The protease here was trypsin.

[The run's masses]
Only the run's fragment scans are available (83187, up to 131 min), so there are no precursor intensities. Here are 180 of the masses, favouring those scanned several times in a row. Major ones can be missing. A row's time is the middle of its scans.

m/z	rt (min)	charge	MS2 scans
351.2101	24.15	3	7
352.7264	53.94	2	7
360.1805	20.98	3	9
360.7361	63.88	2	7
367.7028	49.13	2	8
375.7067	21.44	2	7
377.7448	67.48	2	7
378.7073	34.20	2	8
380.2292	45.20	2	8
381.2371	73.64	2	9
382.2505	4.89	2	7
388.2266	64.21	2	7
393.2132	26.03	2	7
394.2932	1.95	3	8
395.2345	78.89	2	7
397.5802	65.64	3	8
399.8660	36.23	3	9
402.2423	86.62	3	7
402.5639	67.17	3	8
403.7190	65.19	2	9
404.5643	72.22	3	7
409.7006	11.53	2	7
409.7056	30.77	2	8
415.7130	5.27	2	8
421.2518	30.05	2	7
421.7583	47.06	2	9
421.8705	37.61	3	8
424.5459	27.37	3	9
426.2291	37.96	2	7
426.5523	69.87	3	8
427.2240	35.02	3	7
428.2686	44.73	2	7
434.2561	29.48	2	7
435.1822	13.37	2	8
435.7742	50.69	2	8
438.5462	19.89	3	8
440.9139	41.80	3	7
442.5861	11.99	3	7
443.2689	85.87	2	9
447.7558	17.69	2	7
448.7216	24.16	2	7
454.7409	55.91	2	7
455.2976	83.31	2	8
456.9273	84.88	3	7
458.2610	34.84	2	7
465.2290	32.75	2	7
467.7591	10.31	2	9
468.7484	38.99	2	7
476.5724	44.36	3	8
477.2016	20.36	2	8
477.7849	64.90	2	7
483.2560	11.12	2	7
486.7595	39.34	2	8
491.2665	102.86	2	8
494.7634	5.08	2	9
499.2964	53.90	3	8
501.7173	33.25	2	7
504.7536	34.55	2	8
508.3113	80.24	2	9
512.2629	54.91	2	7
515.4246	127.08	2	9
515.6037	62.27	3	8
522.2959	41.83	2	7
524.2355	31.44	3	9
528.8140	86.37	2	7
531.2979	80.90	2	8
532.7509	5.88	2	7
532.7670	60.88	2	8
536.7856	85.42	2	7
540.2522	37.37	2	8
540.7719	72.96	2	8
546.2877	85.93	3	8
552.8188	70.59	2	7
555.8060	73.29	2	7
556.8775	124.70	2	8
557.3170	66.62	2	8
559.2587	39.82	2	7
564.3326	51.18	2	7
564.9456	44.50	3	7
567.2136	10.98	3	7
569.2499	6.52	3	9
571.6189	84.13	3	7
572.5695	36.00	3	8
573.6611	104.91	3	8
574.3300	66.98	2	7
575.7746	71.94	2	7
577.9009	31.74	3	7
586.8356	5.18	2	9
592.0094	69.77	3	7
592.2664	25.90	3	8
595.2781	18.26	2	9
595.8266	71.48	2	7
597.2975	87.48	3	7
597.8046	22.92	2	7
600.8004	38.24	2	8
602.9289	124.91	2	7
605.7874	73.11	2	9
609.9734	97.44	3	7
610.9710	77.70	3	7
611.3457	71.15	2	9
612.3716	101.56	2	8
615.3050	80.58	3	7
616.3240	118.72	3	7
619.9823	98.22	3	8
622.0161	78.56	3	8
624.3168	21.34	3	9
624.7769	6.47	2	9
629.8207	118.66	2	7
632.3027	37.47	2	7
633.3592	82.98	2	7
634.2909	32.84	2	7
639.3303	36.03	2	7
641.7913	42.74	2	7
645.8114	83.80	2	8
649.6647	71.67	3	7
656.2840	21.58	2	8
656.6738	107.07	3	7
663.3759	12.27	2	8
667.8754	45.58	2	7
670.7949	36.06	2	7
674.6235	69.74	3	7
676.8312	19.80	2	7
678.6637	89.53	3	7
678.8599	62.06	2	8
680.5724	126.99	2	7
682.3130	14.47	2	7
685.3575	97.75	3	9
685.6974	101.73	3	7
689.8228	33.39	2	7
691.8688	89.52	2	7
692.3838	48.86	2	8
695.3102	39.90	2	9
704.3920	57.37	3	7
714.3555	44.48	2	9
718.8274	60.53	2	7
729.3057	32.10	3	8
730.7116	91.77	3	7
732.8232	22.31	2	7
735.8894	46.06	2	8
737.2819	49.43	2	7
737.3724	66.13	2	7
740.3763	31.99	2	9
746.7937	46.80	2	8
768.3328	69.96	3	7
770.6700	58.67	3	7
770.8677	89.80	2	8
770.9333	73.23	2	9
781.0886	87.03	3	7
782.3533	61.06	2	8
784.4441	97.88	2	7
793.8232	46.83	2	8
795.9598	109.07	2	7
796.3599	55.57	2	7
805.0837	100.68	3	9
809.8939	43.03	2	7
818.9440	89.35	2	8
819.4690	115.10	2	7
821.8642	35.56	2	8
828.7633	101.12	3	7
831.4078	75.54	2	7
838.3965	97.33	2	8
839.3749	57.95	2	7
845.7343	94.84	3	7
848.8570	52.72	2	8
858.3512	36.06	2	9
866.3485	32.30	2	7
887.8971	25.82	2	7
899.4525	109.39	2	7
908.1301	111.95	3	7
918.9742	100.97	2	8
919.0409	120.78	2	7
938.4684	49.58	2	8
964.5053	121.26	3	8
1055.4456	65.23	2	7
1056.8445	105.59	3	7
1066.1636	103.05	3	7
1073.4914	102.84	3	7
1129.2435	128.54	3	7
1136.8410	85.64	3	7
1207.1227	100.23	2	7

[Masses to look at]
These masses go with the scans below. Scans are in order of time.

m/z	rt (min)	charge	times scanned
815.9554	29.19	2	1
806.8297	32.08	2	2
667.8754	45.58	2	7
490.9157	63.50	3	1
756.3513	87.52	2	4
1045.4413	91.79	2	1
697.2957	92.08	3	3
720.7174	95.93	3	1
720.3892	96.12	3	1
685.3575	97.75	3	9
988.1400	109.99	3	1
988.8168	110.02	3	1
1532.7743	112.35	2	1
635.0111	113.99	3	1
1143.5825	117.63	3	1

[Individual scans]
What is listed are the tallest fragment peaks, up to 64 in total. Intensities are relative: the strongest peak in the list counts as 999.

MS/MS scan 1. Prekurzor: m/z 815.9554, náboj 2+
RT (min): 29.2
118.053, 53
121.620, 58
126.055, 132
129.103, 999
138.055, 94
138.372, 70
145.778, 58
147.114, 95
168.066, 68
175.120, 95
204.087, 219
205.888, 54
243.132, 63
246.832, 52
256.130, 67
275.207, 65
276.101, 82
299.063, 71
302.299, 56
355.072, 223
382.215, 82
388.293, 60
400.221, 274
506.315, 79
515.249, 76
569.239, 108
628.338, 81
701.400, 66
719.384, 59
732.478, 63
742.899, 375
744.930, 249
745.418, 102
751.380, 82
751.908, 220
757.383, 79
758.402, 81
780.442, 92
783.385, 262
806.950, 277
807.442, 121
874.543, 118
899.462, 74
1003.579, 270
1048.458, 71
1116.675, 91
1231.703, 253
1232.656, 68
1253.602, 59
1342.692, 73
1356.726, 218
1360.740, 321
Peptide: unassigned

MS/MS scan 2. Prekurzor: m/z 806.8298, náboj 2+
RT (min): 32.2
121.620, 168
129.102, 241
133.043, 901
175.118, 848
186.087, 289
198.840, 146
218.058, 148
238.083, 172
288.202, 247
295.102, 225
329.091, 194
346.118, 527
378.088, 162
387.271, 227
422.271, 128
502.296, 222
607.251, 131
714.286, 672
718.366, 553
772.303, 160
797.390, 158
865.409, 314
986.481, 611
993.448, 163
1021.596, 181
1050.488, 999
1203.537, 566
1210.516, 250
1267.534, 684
Peptide: ANC[+57.0215]GC[+57.0215]GQM[+15.9949]TDDVIR
Confidence: 99%
Runners-up: -
Assignments:
y1: 175.118
y2: 288.202
y3: 387.271
y4: 502.296
y6: 718.366
y7: 865.409
y9: 1050.488
y10: 1210.516
y11: 1267.534
y12^2+: 714.286
b2: 186.087
b3: 346.118
y9-64: 986.481
y11-64: 1203.537
b3-17: 329.091
internal C[+57.0215]G: 218.058
internal C[+57.0215]GC[+57.0215]: 378.088
immonium C(cam): 133.043

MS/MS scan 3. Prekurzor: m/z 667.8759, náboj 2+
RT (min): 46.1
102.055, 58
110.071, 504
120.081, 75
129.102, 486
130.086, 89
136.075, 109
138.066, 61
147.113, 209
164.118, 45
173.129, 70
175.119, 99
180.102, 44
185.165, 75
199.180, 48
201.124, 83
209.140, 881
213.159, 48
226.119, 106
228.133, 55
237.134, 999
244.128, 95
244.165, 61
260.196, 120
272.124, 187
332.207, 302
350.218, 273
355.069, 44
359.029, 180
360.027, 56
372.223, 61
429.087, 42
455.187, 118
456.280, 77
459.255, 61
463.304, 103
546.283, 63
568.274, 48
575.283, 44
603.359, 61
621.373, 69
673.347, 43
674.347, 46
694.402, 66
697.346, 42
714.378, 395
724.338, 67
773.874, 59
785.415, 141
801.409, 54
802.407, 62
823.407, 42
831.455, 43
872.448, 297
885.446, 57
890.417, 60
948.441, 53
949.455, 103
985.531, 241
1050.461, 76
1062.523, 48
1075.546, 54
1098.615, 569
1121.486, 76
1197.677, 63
Peptide: HVIISAPAGNDLK
Confidence: 99%
Runners-up: -
Assignments:
y1: 147.113
y2: 260.196
y5: 546.283
y7: 714.378
y8: 785.415
y9: 872.448
y10: 985.531
y11: 1098.615
y12: 1197.677
b2: 237.134
b3: 350.218
b4: 463.304
b6: 621.373
b11: 1075.546
y1-18: 129.102
y1-17: 130.086
y7-17: 697.346
b3-18: 332.207
b6-18: 603.359
a2: 209.140
internal IS-28: 173.129
internal VI-28: 185.165
internal IS: 201.124
internal VI: 213.159
internal PAG: 226.119
internal PAGND: 455.187
internal PAGNDL: 568.274
immonium H: 110.071

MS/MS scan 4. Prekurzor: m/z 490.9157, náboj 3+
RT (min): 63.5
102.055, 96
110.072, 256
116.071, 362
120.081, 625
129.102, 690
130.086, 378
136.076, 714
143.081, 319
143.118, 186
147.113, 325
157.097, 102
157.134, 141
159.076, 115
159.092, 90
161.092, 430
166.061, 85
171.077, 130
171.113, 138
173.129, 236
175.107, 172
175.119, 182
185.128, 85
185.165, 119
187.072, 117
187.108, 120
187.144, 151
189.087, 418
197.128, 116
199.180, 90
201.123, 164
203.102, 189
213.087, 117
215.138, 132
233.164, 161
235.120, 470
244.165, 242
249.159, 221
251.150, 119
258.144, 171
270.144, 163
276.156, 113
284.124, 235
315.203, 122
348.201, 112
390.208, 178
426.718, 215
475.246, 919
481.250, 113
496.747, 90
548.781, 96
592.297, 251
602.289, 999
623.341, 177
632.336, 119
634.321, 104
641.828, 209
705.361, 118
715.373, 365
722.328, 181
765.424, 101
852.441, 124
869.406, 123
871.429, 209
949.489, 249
Peptide: STVSFPHLPDNTR
Confidence: 99%
Runners-up: -
Assignments:
y1: 175.119
y3: 390.208
y5: 602.289
y6: 715.373
y7: 852.441
y7^2+: 426.718
y8: 949.489
y8^2+: 475.246
y9^2+: 548.781
y10^2+: 592.297
y11^2+: 641.828
b2: 189.087
b2-18: 171.077
b3-18: 270.144
a2: 161.092
internal PHL: 348.201
immonium H: 110.072
immonium F: 120.081

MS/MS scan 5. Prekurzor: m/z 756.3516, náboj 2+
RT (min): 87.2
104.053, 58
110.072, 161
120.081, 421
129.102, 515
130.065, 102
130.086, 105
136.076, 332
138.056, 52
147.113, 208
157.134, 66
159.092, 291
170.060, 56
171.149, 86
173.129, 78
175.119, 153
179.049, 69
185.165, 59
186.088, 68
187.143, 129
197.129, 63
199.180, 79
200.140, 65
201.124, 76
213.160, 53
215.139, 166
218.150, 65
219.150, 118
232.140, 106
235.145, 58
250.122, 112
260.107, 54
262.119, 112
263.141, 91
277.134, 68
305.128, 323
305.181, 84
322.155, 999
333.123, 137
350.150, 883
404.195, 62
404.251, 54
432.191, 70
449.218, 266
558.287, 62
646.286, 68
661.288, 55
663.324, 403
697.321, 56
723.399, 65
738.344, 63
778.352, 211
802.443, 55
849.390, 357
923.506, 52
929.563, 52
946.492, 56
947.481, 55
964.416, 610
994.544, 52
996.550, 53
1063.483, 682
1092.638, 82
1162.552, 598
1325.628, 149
Peptide: WYVVDADGC[+57.0215]TLGR
Confidence: 99%
Runners-up: -
Assignments:
y1: 175.119
y2: 232.140
y7: 778.352
y9: 964.416
y10: 1063.483
y11: 1162.552
y12: 1325.628
b2: 350.150
b3: 449.218
a2: 322.155
internal TL-28: 187.143
internal TL-18: 197.129
internal TL: 215.139
internal YV-28: 235.145
internal YV: 263.141
internal GC[+57.0215]TL: 432.191
immonium Y: 136.076
immonium W: 159.092

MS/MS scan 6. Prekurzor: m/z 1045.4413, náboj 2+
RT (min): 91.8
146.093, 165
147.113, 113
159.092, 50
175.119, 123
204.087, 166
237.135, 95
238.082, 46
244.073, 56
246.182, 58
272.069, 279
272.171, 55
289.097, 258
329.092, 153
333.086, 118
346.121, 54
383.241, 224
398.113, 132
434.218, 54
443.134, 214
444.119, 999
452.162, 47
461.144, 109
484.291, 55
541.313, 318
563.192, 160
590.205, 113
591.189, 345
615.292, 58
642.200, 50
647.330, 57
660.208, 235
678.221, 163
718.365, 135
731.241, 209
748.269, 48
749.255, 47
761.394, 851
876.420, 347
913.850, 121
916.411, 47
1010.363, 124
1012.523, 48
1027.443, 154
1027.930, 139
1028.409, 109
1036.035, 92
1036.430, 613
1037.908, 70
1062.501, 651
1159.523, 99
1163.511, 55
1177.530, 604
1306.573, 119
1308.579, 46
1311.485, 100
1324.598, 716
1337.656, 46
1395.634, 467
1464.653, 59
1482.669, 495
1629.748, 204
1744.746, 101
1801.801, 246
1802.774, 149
Peptide: QC[+57.0215]GDFSAFDWDGYGTHVK
Confidence: 99%
Runners-up: -
Assignments:
y1: 147.113
y2: 246.182
y3: 383.241
y4: 484.291
y5: 541.313
y7: 761.394
y8: 876.420
y9: 1062.501
y10: 1177.530
y11: 1324.598
y12: 1395.634
y13: 1482.669
y14: 1629.748
y15: 1744.746
y16: 1801.801
b2: 289.097
b3: 346.121
b4: 461.144
y10-18: 1159.523
y11-18: 1306.573
y13-18: 1464.653
b2-17: 272.069
b3-17: 329.092
b4-18: 443.134
b4-17: 444.119
b5-18: 590.205
b5-17: 591.189
b6-17: 678.221
b7-18: 748.269
b7-17: 749.255
b9-18: 1010.363
b11-18: 1311.485
b16-18^2+: 913.850
p-18^2+: 1036.430
internal HV: 237.135
internal C[+57.0215]GD: 333.086
immonium W: 159.092

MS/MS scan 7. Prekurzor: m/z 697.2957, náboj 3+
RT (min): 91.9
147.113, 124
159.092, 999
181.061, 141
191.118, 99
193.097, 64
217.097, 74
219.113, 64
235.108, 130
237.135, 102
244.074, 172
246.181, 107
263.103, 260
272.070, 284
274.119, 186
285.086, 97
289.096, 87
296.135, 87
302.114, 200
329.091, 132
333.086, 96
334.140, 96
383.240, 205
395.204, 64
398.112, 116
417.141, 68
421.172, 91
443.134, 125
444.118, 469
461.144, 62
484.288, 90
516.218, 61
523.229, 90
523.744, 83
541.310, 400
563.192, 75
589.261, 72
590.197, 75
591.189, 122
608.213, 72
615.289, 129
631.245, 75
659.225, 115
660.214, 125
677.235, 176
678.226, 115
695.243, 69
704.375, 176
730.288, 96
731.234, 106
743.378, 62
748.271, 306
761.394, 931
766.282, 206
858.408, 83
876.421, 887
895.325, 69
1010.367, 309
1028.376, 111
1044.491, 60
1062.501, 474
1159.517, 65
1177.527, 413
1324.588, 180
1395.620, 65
Same neutral mass as scan 6, at another charge and at about the same time. Shared peaks include scan 6's y3, y4, y5, y7, y8, y9, y10 and y11.
Peptide: QC[+57.0215]GDFSAFDWDGYGTHVK
Confidence: 99%
Runners-up: -
Assignments:
y1: 147.113
y2: 246.181
y3: 383.240
y4: 484.288
y5: 541.310
y6: 704.375
y7: 761.394
y8: 876.421
y9: 1062.501
y10: 1177.527
y10^2+: 589.261
y11: 1324.588
b2: 289.096
b4: 461.144
b5: 608.213
b6: 695.243
b7: 766.282
b9: 1028.376
y7-18: 743.378
y8-18: 858.408
y9-18: 1044.491
y10-18: 1159.517
b2-17: 272.070
b3-17: 329.091
b4-18: 443.134
b4-17: 444.118
b5-18: 590.197
b5-17: 591.189
b6-18: 677.235
b7-18: 748.271
b9-18: 1010.367
internal AF-28: 191.118
internal FS-18: 217.097
internal AF: 219.113
internal FS: 235.108
internal HV: 237.135
internal DF: 263.103
internal DW-28: 274.119
internal GTH: 296.135
internal DW: 302.114
internal C[+57.0215]GD: 333.086
internal AFD: 334.140
internal GTHV: 395.204
internal DWD: 417.141
internal DFSA: 421.172
immonium W: 159.092

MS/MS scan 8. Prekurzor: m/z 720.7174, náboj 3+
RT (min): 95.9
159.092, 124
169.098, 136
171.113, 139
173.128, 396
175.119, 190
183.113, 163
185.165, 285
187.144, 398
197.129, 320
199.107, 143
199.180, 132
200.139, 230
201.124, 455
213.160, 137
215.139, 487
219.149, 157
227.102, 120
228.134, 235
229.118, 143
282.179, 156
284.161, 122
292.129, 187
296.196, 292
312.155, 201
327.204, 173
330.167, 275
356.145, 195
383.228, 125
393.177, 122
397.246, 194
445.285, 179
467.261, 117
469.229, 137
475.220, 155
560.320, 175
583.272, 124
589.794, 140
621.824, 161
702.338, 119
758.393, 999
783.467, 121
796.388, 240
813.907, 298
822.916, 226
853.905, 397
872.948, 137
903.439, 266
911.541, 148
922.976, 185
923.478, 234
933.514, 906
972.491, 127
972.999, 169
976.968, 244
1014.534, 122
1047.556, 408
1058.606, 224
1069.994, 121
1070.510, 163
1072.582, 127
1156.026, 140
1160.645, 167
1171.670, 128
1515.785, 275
Peptide: LTVTVEPEELNPYLDAARK at M+2
Confidence: 99%
Runners-up: -
Assignments:
y4: 445.285
y5: 560.320
y8: 933.514
y8^2+: 467.261
y9: 1047.556
y10: 1160.645
y13: 1515.785
y13^2+: 758.393
y14^2+: 822.916
y16^2+: 922.976
b2: 215.139
y14-18^2+: 813.907
b2-18: 197.129
b3-18: 296.196
b4-18: 397.246
a2: 187.144
internal TV-28: 173.128
internal TV-18: 183.113
internal EP-28: 199.107
internal LN-28: 200.139
internal TV: 201.124
internal EP: 227.102
internal LN: 228.134
internal VE: 229.118
internal TVE-18: 312.155
internal TVE: 330.167
internal EPE: 356.145
internal PEEL: 469.229
internal PEELN: 583.272
y16^2+ iso1: 923.478

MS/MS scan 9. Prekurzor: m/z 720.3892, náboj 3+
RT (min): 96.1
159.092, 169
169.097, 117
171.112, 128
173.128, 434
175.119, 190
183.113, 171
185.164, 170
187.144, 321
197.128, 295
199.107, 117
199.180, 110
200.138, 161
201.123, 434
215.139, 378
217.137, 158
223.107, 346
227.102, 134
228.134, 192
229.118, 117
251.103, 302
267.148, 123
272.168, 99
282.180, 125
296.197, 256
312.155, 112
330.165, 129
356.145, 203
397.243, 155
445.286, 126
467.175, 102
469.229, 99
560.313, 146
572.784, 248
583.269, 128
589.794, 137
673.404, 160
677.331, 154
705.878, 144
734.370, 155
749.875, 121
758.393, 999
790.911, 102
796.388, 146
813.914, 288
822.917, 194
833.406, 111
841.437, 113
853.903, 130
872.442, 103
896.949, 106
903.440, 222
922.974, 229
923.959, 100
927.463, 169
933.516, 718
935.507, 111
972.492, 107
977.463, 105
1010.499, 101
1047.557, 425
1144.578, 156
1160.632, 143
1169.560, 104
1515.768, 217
Peptide: LTVTVEPEELNPYLDAARK at M+1
Confidence: 99%
Runners-up: -
Assignments:
y4: 445.286
y5: 560.313
y6: 673.404
y8: 933.516
y9: 1047.557
y10: 1160.632
y13: 1515.768
y13^2+: 758.393
y14^2+: 822.917
y15^2+: 872.442
y16^2+: 922.974
y17^2+: 972.492
b2: 215.139
y13-17^2+: 749.875
y14-18^2+: 813.914
b2-18: 197.128
b3-18: 296.197
b4-18: 397.243
a2: 187.144
internal TV-28: 173.128
internal TV-18: 183.113
internal EP-28: 199.107
internal LN-28: 200.138
internal TV: 201.123
internal EP: 227.102
internal LN: 228.134
internal VE: 229.118
internal TVE-18: 312.155
internal TVE: 330.165
internal EPE: 356.145
internal PEEL: 469.229
internal PEELN: 583.269

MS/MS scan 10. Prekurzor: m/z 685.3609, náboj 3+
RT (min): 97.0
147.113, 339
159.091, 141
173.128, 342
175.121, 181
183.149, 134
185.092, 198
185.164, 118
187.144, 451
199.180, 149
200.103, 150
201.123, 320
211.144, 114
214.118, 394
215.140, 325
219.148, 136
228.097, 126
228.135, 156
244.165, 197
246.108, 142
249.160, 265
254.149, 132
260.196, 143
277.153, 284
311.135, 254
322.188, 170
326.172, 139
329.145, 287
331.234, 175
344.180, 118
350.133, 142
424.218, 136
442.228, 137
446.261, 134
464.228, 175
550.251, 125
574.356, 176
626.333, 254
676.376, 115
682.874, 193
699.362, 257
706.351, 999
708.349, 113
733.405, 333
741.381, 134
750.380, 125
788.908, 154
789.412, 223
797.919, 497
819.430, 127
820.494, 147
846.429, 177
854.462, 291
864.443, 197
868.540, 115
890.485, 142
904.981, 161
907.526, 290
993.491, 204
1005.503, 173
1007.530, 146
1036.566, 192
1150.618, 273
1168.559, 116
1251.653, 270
Peptide: SGTTLETLTNESFVKDALK
Confidence: 99%
Runners-up: -
Assignments:
y1: 147.113
y2: 260.196
y3: 331.234
y4: 446.261
y5: 574.356
y7: 820.494
y8: 907.526
y9: 1036.566
y10: 1150.618
y11: 1251.653
y11^2+: 626.333
y12^2+: 682.874
y13^2+: 733.405
y14^2+: 797.919
y15^2+: 854.462
y16^2+: 904.981
b3: 246.108
y14-18^2+: 788.908
y14-17^2+: 789.412
b3-18: 228.097
b4-18: 329.145
b5-18: 442.228
internal TLE-18: 326.172
internal TLE: 344.180

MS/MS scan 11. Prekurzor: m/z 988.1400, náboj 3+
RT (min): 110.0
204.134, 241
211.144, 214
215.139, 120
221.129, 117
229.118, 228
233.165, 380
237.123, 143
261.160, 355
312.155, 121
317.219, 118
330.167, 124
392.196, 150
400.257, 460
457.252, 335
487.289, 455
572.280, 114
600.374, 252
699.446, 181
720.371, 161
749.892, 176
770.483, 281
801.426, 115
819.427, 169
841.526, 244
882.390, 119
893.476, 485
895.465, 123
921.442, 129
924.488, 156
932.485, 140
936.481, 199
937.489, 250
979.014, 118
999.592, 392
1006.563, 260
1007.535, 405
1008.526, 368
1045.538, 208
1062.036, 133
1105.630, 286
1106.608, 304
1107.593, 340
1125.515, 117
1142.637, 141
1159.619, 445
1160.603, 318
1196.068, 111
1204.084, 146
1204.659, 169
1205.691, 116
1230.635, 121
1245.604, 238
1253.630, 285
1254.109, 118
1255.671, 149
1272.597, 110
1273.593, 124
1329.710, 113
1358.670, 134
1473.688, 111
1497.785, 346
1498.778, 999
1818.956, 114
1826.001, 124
Peptide: EVYFDEVKDFAEC[+57.0215]GLC[+57.0215]GTAAVISPVGK at M+1
Confidence: 99%
Runners-up: -
Assignments:
y2: 204.134
y4: 400.257
y5: 487.289
y6: 600.374
y7: 699.446
y8: 770.483
y9: 841.526
y11: 999.592
y12: 1159.619
y14: 1329.710
b2: 229.118
b7: 882.390
b9: 1125.515
b10: 1272.597
y13-17: 1255.671
b10 iso1: 1273.593

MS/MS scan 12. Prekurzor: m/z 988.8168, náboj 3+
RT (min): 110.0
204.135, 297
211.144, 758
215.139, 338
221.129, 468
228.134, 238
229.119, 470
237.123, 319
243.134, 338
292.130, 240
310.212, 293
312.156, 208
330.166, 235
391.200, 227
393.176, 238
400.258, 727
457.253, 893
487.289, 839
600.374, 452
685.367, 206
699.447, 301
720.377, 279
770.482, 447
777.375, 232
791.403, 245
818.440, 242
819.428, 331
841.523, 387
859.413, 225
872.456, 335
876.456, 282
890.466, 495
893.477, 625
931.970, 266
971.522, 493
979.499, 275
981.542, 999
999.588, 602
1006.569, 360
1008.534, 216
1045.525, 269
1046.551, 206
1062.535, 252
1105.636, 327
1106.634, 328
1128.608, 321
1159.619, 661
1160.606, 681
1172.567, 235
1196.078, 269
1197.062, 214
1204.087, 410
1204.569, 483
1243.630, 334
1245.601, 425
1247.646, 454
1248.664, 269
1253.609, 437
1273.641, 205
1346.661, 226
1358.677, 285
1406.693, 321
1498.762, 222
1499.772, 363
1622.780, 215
Peptide: EVYFDEVKDFAEC[+57.0215]GLC[+57.0215]GTAAVISPVGK at M+3
Confidence: 90%
Runners-up: -
Assignments:
y2: 204.135
y4: 400.258
y5: 487.289
y6: 600.374
y7: 699.447
y8: 770.482
y9: 841.523
y11: 999.588
y12: 1159.619
b2: 229.119
internal KDF: 391.200

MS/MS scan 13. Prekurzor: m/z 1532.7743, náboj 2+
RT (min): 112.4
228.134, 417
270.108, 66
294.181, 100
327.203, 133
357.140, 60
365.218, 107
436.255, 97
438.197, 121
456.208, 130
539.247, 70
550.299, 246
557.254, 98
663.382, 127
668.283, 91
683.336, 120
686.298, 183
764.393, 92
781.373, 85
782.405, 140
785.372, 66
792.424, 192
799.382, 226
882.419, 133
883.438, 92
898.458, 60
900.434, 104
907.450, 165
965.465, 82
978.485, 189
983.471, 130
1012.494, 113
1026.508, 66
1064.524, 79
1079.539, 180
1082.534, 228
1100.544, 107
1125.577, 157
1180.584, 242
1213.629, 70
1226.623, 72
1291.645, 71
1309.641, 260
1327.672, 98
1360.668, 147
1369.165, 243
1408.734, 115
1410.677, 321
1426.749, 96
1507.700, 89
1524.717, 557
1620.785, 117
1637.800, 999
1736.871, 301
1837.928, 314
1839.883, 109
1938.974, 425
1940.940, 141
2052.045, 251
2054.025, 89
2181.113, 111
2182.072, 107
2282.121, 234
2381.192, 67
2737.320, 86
Peptide: VQVPDGSVTELTTVLNTETTADEINAAFK at M+1
Confidence: 99%
Runners-up: -
Assignments:
y2: 294.181
y3: 365.218
y4: 436.255
y5: 550.299
y6: 663.382
y7: 792.424
y8: 907.450
y9: 978.485
y10: 1079.539
y11: 1180.584
y13: 1410.677
y14: 1524.717
y15: 1637.800
y16: 1736.871
y17: 1837.928
y18: 1938.974
y19: 2052.045
y21: 2282.121
y22: 2381.192
y26: 2737.320
y26^2+: 1369.165
b2: 228.134
b3: 327.203
b7: 683.336
b8: 782.405
b10: 1012.494
b11: 1125.577
b12: 1226.623
b13: 1327.672
b14: 1426.749
y14-17: 1507.700
y15-17: 1620.785
y20-17^2+: 1082.534
y26-17^2+: 1360.668
b8-18: 764.393
b14-18: 1408.734
internal PDG: 270.108
internal PDGS: 357.140
internal PDGSV: 456.208
internal PDGSVT: 557.254

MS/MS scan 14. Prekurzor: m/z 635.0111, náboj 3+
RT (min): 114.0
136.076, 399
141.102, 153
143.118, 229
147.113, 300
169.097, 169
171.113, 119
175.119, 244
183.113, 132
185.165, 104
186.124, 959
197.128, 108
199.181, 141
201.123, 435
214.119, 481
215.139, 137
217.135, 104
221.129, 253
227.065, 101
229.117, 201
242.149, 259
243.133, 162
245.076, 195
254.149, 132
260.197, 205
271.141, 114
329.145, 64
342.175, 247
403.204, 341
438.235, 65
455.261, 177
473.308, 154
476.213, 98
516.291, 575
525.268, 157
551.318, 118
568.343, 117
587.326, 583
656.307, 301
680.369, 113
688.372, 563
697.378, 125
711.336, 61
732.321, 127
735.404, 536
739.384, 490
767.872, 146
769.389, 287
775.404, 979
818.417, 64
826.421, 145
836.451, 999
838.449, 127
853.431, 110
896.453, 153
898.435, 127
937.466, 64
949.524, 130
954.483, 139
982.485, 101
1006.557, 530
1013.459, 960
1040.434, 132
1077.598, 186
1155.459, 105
Peptide: NVGAILEEAGLTFDNVIK
Confidence: 99%
Runners-up: -
Assignments:
y1: 147.113
y2: 260.197
y4: 473.308
y6: 735.404
y7: 836.451
y8: 949.524
y9: 1006.557
y10: 1077.598
b2: 214.119
b3: 271.141
b4: 342.175
b5: 455.261
b6: 568.343
b7: 697.378
b8: 826.421
b10: 954.483
b5-17: 438.235
b6-17: 551.318
b7-17: 680.369
b10-17: 937.466
a2: 186.124
internal GAI: 242.149
internal DNV: 329.145
internal FDNV: 476.213

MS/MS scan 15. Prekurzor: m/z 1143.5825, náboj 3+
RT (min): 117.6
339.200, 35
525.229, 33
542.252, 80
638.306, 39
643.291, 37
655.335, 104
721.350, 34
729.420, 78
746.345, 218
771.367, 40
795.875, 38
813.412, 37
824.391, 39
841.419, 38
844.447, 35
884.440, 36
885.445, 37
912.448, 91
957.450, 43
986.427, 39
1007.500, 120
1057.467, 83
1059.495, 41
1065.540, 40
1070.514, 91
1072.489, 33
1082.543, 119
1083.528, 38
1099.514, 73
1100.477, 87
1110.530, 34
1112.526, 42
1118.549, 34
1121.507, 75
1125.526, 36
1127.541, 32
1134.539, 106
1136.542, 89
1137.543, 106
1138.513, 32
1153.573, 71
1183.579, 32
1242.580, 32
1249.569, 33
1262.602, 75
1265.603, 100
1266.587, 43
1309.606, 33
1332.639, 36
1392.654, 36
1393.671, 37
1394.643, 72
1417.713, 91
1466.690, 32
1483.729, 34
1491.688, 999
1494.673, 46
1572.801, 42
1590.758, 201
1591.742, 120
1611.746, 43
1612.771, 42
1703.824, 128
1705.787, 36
Peptide: unidentified

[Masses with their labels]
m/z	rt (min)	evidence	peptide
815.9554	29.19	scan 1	no label
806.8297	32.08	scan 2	ANC[+57.0215]GC[+57.0215]GQM[+15.9949]TDDVIR
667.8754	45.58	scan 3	HVIISAPAGNDLK
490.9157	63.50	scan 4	STVSFPHLPDNTR
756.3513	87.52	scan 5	WYVVDADGC[+57.0215]TLGR
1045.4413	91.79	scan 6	QC[+57.0215]GDFSAFDWDGYGTHVK
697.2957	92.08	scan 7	QC[+57.0215]GDFSAFDWDGYGTHVK
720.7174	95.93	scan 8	LTVTVEPEELNPYLDAARK at M+2
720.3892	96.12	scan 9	LTVTVEPEELNPYLDAARK at M+1
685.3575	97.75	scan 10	SGTTLETLTNESFVKDALK
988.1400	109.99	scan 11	EVYFDEVKDFAEC[+57.0215]GLC[+57.0215]GTAAVISPVGK at M+1
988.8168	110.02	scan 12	EVYFDEVKDFAEC[+57.0215]GLC[+57.0215]GTAAVISPVGK at M+3
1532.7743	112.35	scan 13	VQVPDGSVTELTTVLNTETTADEINAAFK at M+1
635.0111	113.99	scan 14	NVGAILEEAGLTFDNVIK
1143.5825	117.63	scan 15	no label